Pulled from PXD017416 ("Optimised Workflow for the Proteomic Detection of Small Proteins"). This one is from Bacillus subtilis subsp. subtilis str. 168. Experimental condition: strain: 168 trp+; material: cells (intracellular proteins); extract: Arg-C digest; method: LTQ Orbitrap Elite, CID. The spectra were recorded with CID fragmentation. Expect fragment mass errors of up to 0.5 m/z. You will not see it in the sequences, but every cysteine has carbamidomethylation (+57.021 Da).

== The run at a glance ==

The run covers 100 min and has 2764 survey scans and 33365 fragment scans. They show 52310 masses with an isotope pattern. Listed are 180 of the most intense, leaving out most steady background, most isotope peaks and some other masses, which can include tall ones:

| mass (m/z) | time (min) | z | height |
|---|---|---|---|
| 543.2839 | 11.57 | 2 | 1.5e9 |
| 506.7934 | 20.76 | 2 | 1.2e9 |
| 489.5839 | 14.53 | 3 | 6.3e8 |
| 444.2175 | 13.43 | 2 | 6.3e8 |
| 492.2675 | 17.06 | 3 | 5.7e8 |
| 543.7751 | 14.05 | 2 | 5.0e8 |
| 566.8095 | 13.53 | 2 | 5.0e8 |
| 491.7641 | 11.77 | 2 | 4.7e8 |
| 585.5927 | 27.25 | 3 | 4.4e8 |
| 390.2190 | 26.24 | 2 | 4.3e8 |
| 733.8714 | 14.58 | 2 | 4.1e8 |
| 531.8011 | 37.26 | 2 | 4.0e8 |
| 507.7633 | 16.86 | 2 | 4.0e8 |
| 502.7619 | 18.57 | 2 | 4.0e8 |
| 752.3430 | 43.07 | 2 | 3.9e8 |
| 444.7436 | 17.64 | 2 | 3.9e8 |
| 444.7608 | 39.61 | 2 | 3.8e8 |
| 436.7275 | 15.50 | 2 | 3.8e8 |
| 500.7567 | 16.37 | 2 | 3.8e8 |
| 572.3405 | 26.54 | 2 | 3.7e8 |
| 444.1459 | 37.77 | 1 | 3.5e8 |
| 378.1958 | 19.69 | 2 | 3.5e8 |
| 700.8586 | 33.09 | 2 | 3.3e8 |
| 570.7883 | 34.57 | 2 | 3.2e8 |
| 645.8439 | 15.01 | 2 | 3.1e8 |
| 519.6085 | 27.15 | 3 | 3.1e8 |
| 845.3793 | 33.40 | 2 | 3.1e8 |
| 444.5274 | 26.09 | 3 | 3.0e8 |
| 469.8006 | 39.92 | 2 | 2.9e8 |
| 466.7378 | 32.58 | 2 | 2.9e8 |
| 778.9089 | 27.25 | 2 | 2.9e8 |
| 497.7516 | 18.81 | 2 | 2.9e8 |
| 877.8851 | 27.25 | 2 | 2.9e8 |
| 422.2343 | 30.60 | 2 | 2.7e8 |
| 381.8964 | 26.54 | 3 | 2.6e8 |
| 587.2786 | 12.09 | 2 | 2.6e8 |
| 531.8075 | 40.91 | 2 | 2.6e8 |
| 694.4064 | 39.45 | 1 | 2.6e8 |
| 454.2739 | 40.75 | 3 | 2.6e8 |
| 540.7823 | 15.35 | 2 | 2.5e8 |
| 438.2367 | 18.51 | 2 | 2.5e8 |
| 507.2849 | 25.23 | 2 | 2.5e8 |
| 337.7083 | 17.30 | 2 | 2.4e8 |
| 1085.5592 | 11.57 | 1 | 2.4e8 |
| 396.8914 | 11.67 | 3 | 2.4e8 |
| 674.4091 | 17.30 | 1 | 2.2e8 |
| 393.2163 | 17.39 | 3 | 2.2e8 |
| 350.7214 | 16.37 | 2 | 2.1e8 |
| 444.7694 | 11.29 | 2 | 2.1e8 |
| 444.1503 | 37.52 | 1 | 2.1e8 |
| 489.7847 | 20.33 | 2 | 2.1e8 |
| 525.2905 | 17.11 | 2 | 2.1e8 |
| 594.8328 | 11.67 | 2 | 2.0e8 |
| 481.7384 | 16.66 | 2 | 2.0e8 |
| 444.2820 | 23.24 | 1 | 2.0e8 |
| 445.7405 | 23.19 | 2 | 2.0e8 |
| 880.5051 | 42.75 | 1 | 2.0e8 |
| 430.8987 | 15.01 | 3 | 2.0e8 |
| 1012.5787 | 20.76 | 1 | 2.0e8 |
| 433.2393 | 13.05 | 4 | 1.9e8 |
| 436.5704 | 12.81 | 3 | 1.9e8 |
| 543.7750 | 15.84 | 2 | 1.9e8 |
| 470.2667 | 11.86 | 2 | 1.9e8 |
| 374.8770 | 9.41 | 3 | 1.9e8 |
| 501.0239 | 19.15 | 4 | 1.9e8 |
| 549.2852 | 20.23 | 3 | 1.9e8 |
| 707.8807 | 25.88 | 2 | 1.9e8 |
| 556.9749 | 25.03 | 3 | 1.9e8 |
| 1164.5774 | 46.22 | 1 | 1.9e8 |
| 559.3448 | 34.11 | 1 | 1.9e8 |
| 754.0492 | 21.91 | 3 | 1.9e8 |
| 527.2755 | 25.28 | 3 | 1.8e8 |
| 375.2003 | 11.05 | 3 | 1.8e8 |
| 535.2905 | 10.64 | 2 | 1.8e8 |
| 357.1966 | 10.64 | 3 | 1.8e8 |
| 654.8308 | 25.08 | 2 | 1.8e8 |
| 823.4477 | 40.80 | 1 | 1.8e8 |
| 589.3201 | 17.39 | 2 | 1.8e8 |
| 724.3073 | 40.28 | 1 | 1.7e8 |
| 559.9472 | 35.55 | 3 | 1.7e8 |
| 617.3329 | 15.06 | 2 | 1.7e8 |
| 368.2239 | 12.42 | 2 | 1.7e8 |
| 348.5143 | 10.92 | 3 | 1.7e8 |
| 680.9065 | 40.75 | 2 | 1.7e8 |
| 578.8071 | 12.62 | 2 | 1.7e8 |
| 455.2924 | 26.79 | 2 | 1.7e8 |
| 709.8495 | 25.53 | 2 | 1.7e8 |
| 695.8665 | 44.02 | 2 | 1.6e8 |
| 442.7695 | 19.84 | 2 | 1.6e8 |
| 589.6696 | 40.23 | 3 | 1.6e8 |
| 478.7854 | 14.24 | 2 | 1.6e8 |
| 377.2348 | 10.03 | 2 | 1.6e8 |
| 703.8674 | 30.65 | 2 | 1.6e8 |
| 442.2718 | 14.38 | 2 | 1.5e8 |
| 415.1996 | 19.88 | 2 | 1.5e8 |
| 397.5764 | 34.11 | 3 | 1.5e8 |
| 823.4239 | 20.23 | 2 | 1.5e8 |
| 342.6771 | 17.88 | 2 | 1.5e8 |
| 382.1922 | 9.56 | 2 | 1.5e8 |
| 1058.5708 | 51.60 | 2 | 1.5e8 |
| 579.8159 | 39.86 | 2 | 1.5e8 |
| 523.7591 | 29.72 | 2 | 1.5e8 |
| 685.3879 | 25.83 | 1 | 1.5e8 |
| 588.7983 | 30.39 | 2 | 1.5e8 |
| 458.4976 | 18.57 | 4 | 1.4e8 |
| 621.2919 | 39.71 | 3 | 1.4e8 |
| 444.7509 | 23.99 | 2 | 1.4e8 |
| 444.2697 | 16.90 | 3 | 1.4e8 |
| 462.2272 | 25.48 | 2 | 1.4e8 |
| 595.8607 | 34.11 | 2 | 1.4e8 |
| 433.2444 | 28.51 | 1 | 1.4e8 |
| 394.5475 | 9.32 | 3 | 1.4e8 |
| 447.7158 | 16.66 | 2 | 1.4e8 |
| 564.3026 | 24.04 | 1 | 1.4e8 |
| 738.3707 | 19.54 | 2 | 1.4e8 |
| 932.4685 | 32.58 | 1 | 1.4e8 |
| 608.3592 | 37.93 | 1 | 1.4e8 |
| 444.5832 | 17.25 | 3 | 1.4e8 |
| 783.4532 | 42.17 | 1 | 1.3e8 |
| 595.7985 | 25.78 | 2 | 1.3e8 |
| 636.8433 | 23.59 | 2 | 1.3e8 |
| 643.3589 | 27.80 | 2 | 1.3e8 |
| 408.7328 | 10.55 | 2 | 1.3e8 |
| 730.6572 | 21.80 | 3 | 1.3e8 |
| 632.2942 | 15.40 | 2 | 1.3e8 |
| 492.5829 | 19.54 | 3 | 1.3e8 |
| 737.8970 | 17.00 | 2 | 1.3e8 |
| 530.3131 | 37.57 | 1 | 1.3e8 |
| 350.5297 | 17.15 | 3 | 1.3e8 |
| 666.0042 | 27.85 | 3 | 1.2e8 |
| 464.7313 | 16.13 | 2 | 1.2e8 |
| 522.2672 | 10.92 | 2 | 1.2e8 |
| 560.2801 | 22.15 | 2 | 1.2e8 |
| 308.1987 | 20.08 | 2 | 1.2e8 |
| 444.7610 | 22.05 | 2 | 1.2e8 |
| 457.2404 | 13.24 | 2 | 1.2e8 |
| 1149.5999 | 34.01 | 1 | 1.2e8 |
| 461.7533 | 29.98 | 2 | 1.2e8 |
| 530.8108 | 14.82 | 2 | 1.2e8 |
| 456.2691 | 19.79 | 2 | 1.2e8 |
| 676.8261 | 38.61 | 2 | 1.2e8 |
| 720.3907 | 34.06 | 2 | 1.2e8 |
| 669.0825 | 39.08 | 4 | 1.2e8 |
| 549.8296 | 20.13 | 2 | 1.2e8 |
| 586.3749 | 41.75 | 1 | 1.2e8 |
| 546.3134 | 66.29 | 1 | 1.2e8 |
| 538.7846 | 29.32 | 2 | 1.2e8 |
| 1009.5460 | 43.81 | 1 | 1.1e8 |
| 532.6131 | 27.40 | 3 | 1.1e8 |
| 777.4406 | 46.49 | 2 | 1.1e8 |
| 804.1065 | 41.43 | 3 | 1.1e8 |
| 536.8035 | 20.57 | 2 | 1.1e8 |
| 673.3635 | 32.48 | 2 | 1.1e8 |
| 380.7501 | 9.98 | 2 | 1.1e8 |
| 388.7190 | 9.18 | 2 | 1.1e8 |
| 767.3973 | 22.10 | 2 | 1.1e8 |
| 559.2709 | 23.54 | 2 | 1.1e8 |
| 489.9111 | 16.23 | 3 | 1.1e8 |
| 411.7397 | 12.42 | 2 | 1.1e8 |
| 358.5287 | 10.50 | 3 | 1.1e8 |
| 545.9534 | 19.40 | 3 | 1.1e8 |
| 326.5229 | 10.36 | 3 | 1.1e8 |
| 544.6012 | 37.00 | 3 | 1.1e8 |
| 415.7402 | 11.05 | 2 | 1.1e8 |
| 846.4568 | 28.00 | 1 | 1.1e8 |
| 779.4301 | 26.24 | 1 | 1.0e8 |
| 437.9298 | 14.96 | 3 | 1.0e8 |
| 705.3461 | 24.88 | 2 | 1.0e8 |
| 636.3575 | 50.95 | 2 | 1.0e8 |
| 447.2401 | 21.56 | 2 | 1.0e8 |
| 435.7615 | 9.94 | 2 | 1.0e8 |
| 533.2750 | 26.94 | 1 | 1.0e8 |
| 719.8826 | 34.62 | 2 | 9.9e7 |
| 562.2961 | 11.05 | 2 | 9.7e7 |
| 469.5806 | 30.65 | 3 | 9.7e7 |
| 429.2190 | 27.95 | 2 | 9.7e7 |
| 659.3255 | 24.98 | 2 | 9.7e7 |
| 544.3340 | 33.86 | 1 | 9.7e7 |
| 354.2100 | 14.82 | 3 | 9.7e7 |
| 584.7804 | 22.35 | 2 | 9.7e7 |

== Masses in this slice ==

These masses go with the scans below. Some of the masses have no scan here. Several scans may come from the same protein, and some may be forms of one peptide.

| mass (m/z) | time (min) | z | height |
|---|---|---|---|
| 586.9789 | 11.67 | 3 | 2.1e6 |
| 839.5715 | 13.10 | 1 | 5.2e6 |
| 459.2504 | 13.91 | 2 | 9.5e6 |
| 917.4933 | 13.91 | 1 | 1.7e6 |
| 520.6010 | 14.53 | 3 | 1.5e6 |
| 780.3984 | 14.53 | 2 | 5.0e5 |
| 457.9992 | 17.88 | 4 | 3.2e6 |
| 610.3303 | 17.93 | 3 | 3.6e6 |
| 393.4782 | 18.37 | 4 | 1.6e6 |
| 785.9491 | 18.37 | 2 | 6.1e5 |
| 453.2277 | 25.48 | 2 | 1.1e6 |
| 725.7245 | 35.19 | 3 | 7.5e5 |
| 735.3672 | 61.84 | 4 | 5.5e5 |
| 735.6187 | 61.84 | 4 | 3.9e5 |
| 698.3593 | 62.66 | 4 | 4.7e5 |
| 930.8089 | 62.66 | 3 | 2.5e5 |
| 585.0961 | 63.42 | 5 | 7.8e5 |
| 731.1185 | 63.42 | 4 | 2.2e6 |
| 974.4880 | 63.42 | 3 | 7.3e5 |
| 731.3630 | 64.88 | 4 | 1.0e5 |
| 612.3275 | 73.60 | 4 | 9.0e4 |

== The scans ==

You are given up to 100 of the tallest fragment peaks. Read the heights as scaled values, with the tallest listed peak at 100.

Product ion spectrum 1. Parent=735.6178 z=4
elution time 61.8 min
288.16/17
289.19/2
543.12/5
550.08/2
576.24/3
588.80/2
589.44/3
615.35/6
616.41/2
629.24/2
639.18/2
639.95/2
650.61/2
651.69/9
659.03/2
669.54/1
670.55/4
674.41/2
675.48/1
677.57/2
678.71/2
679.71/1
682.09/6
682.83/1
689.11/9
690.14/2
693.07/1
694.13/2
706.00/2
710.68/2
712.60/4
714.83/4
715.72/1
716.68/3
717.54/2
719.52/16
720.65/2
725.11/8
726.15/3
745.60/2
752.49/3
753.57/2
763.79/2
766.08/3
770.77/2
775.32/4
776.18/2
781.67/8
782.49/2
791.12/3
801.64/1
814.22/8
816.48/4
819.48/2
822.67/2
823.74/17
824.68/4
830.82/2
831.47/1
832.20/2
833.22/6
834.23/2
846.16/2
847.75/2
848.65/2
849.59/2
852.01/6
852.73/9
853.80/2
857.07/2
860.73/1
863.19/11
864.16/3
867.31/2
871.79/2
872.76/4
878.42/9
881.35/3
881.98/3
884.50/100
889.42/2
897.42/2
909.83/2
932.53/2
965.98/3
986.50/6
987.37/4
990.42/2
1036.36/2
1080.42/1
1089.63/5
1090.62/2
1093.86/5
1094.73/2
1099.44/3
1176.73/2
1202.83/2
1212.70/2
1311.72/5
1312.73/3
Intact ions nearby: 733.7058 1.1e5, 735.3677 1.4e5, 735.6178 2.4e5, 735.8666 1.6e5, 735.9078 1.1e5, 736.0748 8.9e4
Peptide: M[Oxidation]TDQHLEDLIVHIVTPLVDHPDDIR with an M+2 precursor
Estimated probability: 98%
From: RNA-binding protein KhpA (khpA, O31738)
Ion assignments:
b23³⁺	884.50
y2	288.16
y15²⁺	863.19
b23-H2O³⁺	878.42
y17³⁺	651.69
y12²⁺	689.11
b12²⁺	725.11
b13²⁺	781.67
y14²⁺	814.22
y5	615.35
b19²⁺	1093.86
b11	1311.72
b11+i	1312.73
b9	1099.44
y6	752.49
y7	867.31
y13²⁺	745.60
y10	1176.73
b10	1212.70
y5+i	616.41

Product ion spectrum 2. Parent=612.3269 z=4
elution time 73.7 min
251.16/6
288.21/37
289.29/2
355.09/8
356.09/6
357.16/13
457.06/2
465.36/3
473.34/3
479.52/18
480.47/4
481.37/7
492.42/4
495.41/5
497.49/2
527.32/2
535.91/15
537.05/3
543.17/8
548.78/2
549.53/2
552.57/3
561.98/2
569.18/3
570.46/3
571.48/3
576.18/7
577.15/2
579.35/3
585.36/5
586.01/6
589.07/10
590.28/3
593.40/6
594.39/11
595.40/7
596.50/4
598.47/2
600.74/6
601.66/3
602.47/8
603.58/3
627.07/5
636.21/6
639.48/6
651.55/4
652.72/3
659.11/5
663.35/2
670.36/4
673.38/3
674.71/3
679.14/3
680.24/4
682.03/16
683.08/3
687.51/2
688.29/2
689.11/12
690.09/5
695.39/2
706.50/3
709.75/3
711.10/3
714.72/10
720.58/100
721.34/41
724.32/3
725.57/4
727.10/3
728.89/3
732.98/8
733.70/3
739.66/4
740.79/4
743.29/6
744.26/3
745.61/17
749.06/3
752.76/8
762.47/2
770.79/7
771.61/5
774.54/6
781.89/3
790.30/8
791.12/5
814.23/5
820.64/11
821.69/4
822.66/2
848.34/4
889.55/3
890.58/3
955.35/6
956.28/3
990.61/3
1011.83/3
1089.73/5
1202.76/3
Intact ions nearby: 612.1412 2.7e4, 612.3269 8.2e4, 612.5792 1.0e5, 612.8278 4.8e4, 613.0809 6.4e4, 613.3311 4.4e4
Peptide: HLEDLIVHIVTPLVDHPDDIR
Estimated probability: 99%
From: RNA-binding protein KhpA (khpA, O31738)
Ion assignments:
b19³⁺	720.58
y2	288.21
b8²⁺	479.52
y13²⁺	745.61
b9²⁺	535.91
y12²⁺	689.11
b7	820.64
y10²⁺	589.07
b19-H2O³⁺	714.72
y19³⁺	732.98
b14²⁺	790.30
b2	251.16
b4	495.41
b7+i	821.69

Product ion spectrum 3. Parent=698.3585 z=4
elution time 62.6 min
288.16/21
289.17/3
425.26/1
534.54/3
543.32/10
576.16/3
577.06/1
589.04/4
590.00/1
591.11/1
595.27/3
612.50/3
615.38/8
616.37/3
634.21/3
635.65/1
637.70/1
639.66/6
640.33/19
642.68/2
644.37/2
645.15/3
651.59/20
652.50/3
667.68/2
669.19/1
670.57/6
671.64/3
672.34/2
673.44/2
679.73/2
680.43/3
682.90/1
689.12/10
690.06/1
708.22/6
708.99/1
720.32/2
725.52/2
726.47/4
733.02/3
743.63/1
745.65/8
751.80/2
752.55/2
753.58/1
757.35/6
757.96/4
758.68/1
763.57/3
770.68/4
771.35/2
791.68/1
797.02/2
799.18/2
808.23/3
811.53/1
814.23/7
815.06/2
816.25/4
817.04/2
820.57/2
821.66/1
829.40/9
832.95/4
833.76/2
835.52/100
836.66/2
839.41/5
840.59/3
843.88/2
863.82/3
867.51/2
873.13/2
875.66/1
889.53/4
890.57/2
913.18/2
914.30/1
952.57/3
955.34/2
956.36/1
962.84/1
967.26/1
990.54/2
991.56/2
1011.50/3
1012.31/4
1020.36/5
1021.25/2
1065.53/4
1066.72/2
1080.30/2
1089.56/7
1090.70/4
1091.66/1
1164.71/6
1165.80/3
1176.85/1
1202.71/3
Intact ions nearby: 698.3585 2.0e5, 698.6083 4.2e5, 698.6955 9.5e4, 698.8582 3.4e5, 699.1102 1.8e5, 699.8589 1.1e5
Against scan 2, the neutral mass is about 344.13 Da heavier. Shared peaks include scan 2's y2 and y12²⁺. Moved by the same mass, divided by the ion's charge: that scan's b2 to 595.27 (b5 here), b4 to 839.41 (b7 here), b7 to 1164.71 (b10 here), b19³⁺ to 835.52 (b22³⁺ here).
Peptide: TDQHLEDLIVHIVTPLVDHPDDIR
Estimated probability: 99%
From: RNA-binding protein KhpA (khpA, O31738)
Ion assignments:
b22³⁺	835.52
y2	288.16
b11²⁺ or y17³⁺	651.59
y12²⁺	689.12
y14³⁺	543.32
b22-H2O³⁺	829.40
y5	615.38
b10	1164.71
b7	839.41
b9	1065.53
b10+i	1165.80
b8	952.57
b5	595.27
y5+i	616.37
b7+i	840.59
b9+i	1066.72

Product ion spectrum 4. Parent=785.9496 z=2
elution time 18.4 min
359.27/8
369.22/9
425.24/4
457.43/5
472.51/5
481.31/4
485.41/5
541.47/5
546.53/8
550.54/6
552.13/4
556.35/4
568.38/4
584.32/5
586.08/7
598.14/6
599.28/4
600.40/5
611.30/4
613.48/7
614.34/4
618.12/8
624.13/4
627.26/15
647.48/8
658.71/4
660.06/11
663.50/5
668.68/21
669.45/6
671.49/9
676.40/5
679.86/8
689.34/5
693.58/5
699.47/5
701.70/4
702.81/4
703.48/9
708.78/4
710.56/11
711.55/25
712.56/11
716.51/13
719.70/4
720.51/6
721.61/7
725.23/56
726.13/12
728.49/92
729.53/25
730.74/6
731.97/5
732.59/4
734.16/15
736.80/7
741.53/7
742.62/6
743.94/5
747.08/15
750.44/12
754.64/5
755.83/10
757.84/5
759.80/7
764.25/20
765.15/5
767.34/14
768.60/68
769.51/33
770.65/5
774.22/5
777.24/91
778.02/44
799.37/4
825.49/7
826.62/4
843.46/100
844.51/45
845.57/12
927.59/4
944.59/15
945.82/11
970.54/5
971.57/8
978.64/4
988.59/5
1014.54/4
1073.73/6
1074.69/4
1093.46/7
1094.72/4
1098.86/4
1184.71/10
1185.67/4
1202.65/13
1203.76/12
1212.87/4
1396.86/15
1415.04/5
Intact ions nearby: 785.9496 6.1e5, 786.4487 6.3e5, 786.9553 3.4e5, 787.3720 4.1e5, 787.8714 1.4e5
Peptide: VIREETDQKIALR
Estimated probability: 99%
From: RNA-binding protein KhpA (khpA, O31738)
Ion assignments:
y7 or b7	843.46
y6	728.49
precursor-H2O²⁺	777.24
y6+i	729.53
b12	1396.86
y8	944.59
b5	627.26
y10	1202.65
y10+i	1203.76
a10 or y10-H2O	1184.71
b3	369.22
y3	359.27
b8	971.57
y11²⁺	679.86
y5	600.40
y8-NH3	927.59
b4-NH3	481.31

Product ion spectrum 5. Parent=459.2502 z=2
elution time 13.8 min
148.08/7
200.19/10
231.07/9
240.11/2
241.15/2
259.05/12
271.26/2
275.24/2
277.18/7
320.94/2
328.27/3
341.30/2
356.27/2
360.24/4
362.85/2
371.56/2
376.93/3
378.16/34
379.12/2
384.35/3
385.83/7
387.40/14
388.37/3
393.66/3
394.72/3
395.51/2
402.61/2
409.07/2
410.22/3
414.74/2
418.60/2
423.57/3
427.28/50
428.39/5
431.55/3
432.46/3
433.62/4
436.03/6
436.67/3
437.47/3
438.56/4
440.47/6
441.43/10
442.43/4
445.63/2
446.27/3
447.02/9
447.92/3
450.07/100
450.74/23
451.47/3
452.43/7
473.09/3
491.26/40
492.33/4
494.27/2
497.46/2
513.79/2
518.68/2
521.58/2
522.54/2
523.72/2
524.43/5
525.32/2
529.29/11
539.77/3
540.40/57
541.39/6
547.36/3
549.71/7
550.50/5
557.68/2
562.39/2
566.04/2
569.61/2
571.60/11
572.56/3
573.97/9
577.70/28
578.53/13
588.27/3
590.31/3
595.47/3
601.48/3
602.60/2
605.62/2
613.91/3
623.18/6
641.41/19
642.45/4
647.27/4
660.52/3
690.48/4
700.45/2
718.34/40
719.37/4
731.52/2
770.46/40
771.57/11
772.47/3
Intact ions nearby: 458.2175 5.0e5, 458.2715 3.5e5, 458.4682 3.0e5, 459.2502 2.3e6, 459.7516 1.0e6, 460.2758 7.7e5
Peptide: AKAGVITEE
Estimated probability: 99%
From: UPF0291 protein YnzC (ynzC, O31818)
Ion assignments:
precursor-H2O²⁺	450.07
b6	540.40
b5	427.28
b8	770.46
y4	491.26
y7	718.34
y3	378.16
b7	641.41
y2-H2O	259.05
b8+i	771.57
b2	200.19
y1	148.08
y2	277.18
b6+i	541.39
b5+i	428.39
y6	647.27
y4+i	492.33
y7+i	719.37
b7+i	642.45
y5	590.31
b5-NH3	410.22
b4	328.27
y3+i	379.12

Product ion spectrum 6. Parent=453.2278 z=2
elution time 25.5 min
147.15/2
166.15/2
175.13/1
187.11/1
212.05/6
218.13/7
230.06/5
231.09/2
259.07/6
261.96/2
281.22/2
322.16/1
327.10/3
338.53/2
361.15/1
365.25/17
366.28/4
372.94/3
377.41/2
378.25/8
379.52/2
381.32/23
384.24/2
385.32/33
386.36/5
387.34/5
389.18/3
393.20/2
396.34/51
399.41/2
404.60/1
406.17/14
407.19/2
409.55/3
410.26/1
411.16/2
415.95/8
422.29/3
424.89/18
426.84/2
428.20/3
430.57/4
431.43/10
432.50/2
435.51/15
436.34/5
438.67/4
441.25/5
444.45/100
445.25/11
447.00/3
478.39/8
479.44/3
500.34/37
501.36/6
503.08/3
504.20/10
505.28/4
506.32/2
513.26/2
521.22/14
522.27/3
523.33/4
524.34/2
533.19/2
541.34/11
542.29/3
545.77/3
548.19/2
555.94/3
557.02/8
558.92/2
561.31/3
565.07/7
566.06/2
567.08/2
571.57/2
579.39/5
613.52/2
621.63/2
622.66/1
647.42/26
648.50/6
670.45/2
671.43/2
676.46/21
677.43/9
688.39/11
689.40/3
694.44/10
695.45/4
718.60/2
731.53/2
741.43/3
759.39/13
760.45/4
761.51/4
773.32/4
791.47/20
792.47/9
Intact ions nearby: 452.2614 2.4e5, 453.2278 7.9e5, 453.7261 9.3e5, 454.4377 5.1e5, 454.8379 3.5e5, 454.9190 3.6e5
Peptide: SGNFDPLR
Estimated probability: 98%
From: Uncharacterized protein YxjH (yxjH, P42319)
Ion assignments:
precursor-H2O²⁺	444.45
y4	500.34
y3	385.32
y5	647.42
y6²⁺	381.32
b4	406.17
b5	521.22
b5-NH3	504.20
a4	378.25
y5+i	648.50
b3	259.07
y4+i	501.36
y3+i	386.36
b5-NH3+i	505.28
b4-NH3	389.18
b5+i	522.27
b4+i	407.19

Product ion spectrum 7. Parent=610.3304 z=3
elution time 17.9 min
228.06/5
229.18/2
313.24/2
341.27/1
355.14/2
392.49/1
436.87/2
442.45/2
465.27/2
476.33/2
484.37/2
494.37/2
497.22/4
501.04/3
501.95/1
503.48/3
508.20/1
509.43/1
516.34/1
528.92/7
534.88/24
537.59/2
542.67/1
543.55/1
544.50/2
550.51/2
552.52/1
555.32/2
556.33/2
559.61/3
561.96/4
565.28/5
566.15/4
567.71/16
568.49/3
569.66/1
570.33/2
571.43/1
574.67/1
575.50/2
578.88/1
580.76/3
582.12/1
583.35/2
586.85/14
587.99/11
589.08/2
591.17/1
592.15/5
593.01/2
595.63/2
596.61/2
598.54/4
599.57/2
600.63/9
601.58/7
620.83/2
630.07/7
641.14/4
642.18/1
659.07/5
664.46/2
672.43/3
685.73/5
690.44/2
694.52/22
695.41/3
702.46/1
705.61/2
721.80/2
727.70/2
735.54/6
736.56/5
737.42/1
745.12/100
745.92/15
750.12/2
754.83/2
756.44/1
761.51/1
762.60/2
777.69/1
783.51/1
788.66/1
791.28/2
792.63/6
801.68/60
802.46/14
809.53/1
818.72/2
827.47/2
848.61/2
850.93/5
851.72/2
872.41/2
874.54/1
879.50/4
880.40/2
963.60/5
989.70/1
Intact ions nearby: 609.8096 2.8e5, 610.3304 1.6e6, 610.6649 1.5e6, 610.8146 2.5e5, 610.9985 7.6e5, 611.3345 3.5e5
Peptide: AGVITEEEKAEQQKLR
Estimated probability: 99%
From: UPF0291 protein YnzC (ynzC, O31818)
Ion assignments:
y12²⁺	745.12
y13²⁺ or y6	801.68
y13³⁺	534.88
y11²⁺	694.52
y14³⁺	567.71
y15³⁺	586.85
y10²⁺	630.07
y14²⁺	850.93
b3	228.06
y9²⁺	565.28
y15²⁺	879.50
y5	672.43
y8²⁺	501.04
y7	872.41

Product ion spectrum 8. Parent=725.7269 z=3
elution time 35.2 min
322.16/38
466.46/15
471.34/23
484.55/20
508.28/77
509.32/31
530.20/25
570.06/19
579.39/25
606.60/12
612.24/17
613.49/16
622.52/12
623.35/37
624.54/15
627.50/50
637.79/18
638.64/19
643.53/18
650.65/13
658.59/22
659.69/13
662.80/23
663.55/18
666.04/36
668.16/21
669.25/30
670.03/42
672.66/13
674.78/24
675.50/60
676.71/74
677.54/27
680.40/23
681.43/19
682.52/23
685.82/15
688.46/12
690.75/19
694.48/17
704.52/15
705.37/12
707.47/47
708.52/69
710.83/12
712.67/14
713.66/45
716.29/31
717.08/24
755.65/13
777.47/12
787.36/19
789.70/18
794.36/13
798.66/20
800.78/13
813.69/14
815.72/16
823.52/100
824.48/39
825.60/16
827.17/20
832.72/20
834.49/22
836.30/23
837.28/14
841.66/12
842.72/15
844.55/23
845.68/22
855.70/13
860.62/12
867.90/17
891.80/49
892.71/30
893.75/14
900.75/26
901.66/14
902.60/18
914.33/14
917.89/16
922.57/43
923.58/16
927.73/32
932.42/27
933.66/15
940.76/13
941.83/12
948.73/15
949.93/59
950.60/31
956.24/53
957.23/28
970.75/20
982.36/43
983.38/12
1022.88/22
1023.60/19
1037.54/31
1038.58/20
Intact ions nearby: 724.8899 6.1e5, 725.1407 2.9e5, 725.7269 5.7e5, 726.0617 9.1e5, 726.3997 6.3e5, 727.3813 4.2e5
Peptide: IVEKQKEIGLDVVTDGEFR
Estimated probability: 99%
From: Uncharacterized protein YxjH (yxjH, P42319)
Ion assignments:
y7	823.52
y4	508.28
b6-H2O	708.52
b11²⁺	627.50
y8	922.57
y17²⁺	982.36
y7+i	824.48
y2	322.16
y5	623.35
b17²⁺	927.73
y9	1037.54
y4+i	509.32
b8-H2O	950.60
b15²⁺	834.49
y9+i	1038.58
b10²⁺	570.06
y14²⁺	789.70
y8+i	923.58
y5+i	624.54

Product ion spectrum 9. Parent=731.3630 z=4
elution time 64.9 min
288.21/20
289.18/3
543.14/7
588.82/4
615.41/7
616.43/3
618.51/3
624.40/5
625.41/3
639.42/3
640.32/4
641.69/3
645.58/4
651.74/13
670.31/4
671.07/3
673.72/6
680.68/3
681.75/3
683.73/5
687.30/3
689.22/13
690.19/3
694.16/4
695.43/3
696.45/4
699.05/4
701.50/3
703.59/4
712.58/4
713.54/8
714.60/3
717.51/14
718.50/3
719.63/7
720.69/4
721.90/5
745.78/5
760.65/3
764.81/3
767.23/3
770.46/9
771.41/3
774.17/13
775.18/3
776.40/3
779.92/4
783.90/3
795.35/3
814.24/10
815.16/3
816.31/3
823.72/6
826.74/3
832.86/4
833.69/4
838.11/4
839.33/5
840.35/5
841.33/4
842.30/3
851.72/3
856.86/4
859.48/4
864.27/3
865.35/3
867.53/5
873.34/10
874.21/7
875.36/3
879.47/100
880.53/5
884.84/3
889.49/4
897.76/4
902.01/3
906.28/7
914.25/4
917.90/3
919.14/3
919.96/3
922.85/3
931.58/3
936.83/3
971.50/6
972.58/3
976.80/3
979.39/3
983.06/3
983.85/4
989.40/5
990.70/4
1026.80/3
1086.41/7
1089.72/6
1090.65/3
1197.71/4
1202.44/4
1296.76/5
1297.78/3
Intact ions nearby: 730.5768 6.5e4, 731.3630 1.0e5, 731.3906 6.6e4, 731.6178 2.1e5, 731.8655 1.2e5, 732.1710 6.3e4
Relative to scan 3, the neutral mass is about 132.02 Da heavier. The peaks in common include scan 3's y2, y5 and y12²⁺. Moved by the same mass, divided by the ion's charge: scan 3's b7 to 971.50 (b8 here), b9 to 1197.71 (b10 here), b10 to 1296.76 (b11 here), b22³⁺ to 879.47 (b23³⁺ here).
Peptide: MTDQ[Deamidated]HLEDLIVHIVTPLVDHPDDIR
Estimated probability: 85%
Runners-up: another sequence or form (prob. 15%)
From: RNA-binding protein KhpA (khpA, O31738)
Ion assignments:
b23³⁺	879.47
y2	288.21
b12²⁺	717.51
y12²⁺	689.22
y17³⁺	651.74
b13²⁺	774.17
y14²⁺	814.24
b20³⁺ or y20³⁺	770.46
y5	615.41
b8	971.50
y7	867.53
b11	1296.76
b10	1197.71
y5+i	616.43
b8+i	972.58
b11+i	1297.78

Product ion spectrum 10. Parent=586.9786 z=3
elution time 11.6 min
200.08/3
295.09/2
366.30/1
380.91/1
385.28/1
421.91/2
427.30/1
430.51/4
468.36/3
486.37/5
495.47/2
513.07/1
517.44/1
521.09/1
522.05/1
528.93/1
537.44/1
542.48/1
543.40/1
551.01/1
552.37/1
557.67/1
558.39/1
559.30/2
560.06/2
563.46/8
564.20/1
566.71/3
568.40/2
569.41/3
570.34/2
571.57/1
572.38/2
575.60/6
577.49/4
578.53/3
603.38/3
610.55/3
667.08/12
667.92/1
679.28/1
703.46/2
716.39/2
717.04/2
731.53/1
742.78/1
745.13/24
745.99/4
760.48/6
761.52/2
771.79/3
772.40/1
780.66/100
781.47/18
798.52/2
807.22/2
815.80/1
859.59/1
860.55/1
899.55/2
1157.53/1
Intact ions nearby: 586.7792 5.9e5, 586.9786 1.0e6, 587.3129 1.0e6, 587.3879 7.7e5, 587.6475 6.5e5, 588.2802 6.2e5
Peptide: AKAGVITEEEKAEQQK
Estimated probability: 99%
From: UPF0291 protein YnzC (ynzC, O31818)
Ion assignments:
y14²⁺	780.66
y13²⁺	745.13
y11²⁺	667.08
y15³⁺	563.46
y8-H2O²⁺	486.37
y10²⁺	610.55
y5	603.38
b2	200.08
y12²⁺	716.39

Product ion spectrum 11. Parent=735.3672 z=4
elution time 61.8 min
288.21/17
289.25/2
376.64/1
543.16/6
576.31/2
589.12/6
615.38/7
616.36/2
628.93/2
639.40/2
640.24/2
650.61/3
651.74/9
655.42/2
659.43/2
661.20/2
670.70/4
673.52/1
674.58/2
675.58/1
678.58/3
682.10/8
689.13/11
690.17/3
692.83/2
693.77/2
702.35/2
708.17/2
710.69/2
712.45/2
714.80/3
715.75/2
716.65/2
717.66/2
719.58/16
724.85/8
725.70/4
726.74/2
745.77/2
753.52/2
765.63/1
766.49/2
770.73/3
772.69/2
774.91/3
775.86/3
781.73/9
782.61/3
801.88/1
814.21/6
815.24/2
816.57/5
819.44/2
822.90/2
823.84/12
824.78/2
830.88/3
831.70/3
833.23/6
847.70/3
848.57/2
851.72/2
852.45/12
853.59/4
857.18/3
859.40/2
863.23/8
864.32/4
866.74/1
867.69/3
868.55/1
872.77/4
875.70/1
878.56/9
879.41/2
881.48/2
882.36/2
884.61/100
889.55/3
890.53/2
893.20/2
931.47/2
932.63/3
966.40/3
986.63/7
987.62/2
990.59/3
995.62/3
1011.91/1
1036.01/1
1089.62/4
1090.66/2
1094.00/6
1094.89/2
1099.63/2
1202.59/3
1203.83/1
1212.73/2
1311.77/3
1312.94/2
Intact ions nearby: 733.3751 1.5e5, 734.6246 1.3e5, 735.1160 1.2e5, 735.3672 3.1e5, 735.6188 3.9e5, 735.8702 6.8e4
Peptide: M[Oxidation]TDQHLEDLIVHIVTPLVDHPDDIR with an M+1 precursor
Estimated probability: 90%
From: RNA-binding protein KhpA (khpA, O31738)
Ion assignments:
y2	288.21
y12²⁺	689.13
y17³⁺	651.74
b23-H2O³⁺ or b23-NH3³⁺	878.56
b13²⁺	781.73
b12²⁺	724.85
y5	615.38
y14²⁺	814.21
b11	1311.77
y8	966.40
b15²⁺	881.48
b10	1212.73
b11+i	1312.94
y5+i	616.36

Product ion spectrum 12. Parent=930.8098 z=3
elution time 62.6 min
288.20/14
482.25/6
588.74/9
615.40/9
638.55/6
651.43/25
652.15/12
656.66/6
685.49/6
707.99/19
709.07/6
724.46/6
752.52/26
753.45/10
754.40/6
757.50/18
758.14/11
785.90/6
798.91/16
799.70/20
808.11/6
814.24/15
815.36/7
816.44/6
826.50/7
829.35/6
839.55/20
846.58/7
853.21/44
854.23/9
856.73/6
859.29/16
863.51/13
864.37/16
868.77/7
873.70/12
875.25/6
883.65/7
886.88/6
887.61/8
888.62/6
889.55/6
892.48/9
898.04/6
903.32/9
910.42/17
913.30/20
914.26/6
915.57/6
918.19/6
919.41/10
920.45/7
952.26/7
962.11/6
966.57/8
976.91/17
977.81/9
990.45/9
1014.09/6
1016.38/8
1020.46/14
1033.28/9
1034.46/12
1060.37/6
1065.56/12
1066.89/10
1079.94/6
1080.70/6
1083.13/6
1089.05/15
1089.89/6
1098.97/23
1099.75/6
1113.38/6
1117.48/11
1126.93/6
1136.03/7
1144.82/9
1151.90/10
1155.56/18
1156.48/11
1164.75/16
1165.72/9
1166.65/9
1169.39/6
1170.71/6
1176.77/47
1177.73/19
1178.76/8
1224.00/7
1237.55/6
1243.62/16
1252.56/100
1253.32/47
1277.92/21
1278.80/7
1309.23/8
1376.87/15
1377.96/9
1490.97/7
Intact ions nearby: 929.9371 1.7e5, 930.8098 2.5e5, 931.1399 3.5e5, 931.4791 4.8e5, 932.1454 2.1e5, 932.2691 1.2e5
The same neutral mass as scan 3, at another charge and at about the same time. Shared peaks include scan 3's b7, b9, b10, y2 and y5.
Peptide: TDQHLEDLIVHIVTPLVDHPDDIR
Estimated probability: 99%
From: RNA-binding protein KhpA (khpA, O31738)
Ion assignments:
b22²⁺	1252.56
y10	1176.77
y22-H2O³⁺	853.21
y6	752.52
b11²⁺	651.43
y19²⁺	1098.97
y11	1277.92
b16²⁺	913.30
b7	839.55
b12²⁺	707.99
y10+i	1177.73
y20²⁺	1155.56
b13²⁺	757.50
y17²⁺	976.91
b10	1164.75
y12	1376.87
b19²⁺	1089.05
y14²⁺	814.24
y2	288.20
b18²⁺	1020.46
y15²⁺	863.51
b9	1065.56
y18²⁺	1034.46
y6+i	753.45
y12+i	1377.96
y5	615.40
b10+i	1165.72
y8	966.57
y21²⁺	1224.00
b14²⁺	808.11
b4	482.25
b15²⁺	856.73
b6	724.46

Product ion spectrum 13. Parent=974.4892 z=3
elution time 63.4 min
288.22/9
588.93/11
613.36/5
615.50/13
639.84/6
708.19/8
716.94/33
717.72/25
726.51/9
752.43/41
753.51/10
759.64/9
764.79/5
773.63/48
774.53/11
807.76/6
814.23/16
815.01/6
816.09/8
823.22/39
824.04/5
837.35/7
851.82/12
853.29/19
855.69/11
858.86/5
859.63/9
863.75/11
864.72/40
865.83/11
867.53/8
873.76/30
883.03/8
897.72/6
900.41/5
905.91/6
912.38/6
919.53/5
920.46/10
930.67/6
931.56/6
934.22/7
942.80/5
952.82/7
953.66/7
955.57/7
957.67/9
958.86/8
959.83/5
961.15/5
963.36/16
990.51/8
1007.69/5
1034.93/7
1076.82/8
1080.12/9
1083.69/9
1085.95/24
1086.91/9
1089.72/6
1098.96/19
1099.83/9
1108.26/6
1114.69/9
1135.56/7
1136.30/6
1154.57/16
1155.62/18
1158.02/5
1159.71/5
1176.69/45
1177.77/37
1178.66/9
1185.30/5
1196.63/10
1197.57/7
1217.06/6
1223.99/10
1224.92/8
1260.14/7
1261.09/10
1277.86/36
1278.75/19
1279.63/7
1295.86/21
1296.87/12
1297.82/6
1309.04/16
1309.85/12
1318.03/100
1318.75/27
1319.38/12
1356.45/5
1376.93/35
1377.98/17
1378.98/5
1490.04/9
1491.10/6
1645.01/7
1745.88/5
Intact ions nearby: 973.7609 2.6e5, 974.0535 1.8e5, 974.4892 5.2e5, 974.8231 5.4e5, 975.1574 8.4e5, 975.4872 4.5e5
Compared with scan 9, this peptide measures about 0.98 Da lighter. The peaks in common include that scan's y2, y5 and y7.
Peptide: MTDQHLEDLIVHIVTPLVDHPDDIR
Estimated probability: 99%
From: RNA-binding protein KhpA (khpA, O31738)
Ion assignments:
b23²⁺	1318.03
b13²⁺	773.63
y10	1176.69
y6	752.43
b15-H2O²⁺	864.72
b14²⁺	823.22
y10+i	1177.77
y11	1277.86
y12	1376.93
b12²⁺	716.94
b15²⁺	873.76
b19²⁺	1085.95
b11	1295.86
y11+i	1278.75
y19²⁺	1098.96
y20²⁺	1155.62
y12+i	1377.98
y14²⁺ or b14-H2O²⁺	814.23
b23-H2O²⁺	1309.04
b20²⁺	1154.57
y5	615.50
b11+i	1296.87
y15²⁺	863.75
b7	855.69
y10²⁺	588.93
y21²⁺	1223.99
b10	1196.63
y6+i	753.51
y16²⁺	920.46
b6	726.51
b9	1083.69
y13	1490.04
y2	288.22
y7	867.53
b19-H2O²⁺	1076.82
b12-H2O²⁺	708.19
b10+i	1197.57
b14	1645.01
y13+i	1491.10
y19-H2O²⁺	1089.72
b5	613.36
b15	1745.88
y10-NH3	1159.71

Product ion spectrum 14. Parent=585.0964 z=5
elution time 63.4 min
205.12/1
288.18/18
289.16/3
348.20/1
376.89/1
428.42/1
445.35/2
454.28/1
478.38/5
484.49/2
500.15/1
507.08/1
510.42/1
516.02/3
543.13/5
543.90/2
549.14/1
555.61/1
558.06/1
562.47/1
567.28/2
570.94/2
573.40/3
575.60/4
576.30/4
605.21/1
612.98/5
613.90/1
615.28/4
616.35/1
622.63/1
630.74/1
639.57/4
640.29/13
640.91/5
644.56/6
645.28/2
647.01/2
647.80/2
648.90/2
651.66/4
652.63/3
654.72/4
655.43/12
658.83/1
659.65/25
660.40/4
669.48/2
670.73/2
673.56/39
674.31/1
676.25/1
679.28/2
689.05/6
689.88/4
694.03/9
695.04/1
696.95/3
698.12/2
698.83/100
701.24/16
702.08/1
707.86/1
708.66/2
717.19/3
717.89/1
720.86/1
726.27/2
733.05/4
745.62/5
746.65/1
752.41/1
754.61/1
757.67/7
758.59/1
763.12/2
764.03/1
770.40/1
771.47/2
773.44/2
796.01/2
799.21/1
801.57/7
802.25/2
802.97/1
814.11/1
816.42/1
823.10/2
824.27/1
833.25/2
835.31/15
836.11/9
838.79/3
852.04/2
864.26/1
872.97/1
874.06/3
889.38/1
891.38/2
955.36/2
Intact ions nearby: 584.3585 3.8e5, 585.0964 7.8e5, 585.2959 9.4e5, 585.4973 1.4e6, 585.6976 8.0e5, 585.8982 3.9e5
The same neutral mass as scan 13, in a different charge state and at about the same time. Recurring here: scan 13's b13²⁺, y2 and y5.
Peptide: MTDQHLEDLIVHIVTPLVDHPDDIR
Estimated probability: 99%
From: RNA-binding protein KhpA (khpA, O31738)
Ion assignments:
y2	288.18
y12²⁺	689.05
y13²⁺	745.62
y5	615.28
b13²⁺	773.44
y5+i	616.35

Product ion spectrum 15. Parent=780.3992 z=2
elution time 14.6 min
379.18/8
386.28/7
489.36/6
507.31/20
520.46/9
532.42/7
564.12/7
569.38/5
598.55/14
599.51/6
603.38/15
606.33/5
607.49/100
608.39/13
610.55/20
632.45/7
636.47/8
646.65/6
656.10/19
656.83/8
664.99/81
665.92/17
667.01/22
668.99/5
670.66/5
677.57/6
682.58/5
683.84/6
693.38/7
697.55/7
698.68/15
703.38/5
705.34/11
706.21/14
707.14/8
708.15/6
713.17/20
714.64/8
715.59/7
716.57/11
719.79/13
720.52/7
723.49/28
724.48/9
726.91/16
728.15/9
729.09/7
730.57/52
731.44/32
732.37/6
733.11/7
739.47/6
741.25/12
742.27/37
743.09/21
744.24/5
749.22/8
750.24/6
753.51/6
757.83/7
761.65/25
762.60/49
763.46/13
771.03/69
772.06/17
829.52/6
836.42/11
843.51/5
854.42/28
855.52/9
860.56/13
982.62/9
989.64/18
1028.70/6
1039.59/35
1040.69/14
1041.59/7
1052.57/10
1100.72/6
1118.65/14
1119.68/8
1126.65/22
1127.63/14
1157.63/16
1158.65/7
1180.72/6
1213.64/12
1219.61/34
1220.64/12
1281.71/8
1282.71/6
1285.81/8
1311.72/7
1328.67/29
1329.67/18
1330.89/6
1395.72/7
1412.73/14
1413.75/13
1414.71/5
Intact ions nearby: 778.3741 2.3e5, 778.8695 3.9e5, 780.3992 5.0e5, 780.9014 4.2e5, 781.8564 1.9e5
Relative to scan 10, the neutral mass is about 199.13 Da lighter. Recurring here: that scan's y5, y10²⁺, y11²⁺ and y12²⁺.
Peptide: AGVITEEEKAEQQK
Estimated probability: 99%
From: UPF0291 protein YnzC (ynzC, O31818)
Ion assignments:
precursor-H2O²⁺	771.03
y10	1219.61
y11²⁺	667.01
y10²⁺	610.55
y8	989.64
b11	1157.63
y5	603.38
y9	1118.65
y7	860.56
y10+i	1220.64
y12²⁺	716.57
b12	1285.81
y9+i	1119.68
b11+i	1158.65
y3-NH3	386.28
b13-H2O	1395.72
y4	532.42
b10	1028.70
b8	829.52
y7-NH3	843.51

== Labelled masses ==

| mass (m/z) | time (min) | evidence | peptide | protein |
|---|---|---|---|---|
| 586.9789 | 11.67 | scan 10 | AKAGVITEEEKAEQQK | ynzC |
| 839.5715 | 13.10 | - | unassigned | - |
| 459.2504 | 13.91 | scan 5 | AKAGVITEE | ynzC |
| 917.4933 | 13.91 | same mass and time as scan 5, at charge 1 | AKAGVITEE | ynzC |
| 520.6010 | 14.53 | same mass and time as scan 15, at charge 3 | AGVITEEEKAEQQK | ynzC |
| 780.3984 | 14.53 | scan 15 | AGVITEEEKAEQQK | ynzC |
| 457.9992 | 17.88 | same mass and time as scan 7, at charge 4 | AGVITEEEKAEQQKLR | ynzC |
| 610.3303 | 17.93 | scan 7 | AGVITEEEKAEQQKLR | ynzC |
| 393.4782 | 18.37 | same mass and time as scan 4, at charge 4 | VIREETDQKIALR | khpA |
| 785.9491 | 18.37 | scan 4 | VIREETDQKIALR | khpA |
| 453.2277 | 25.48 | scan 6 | SGNFDPLR | yxjH |
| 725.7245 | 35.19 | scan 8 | IVEKQKEIGLDVVTDGEFR | yxjH |
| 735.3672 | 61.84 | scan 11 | M[Oxidation]TDQHLEDLIVHIVTPLVDHPDDIR with an M+1 precursor | khpA |
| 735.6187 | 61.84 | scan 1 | M[Oxidation]TDQHLEDLIVHIVTPLVDHPDDIR with an M+2 precursor | khpA |
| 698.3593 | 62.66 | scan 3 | TDQHLEDLIVHIVTPLVDHPDDIR | khpA |
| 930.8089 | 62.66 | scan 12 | TDQHLEDLIVHIVTPLVDHPDDIR | khpA |
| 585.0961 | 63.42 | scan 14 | MTDQHLEDLIVHIVTPLVDHPDDIR | khpA |
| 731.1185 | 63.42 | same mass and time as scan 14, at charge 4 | MTDQHLEDLIVHIVTPLVDHPDDIR | khpA |
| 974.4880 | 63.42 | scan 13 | MTDQHLEDLIVHIVTPLVDHPDDIR | khpA |
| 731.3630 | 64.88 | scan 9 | MTDQ[Deamidated]HLEDLIVHIVTPLVDHPDDIR | khpA |
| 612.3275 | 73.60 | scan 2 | HLEDLIVHIVTPLVDHPDDIR | khpA |

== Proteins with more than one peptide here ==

- Scans 1, 2, 3, 4, 9, 11, 12, 13 and 14: 4 peptides of RNA-binding protein KhpA (khpA, O31738). These scans cover residues 1-38 of its 81 residues.
- Scans 5, 7, 10 and 15: 4 peptides of UPF0291 protein YnzC (ynzC, O31818). These scans cover residues 17-34 of its 77 residues.
- Scans 6 and 8: 2 peptides of Uncharacterized protein YxjH (yxjH, P42319). These scans cover residues 62-80 and 289-296 of its 377 residues.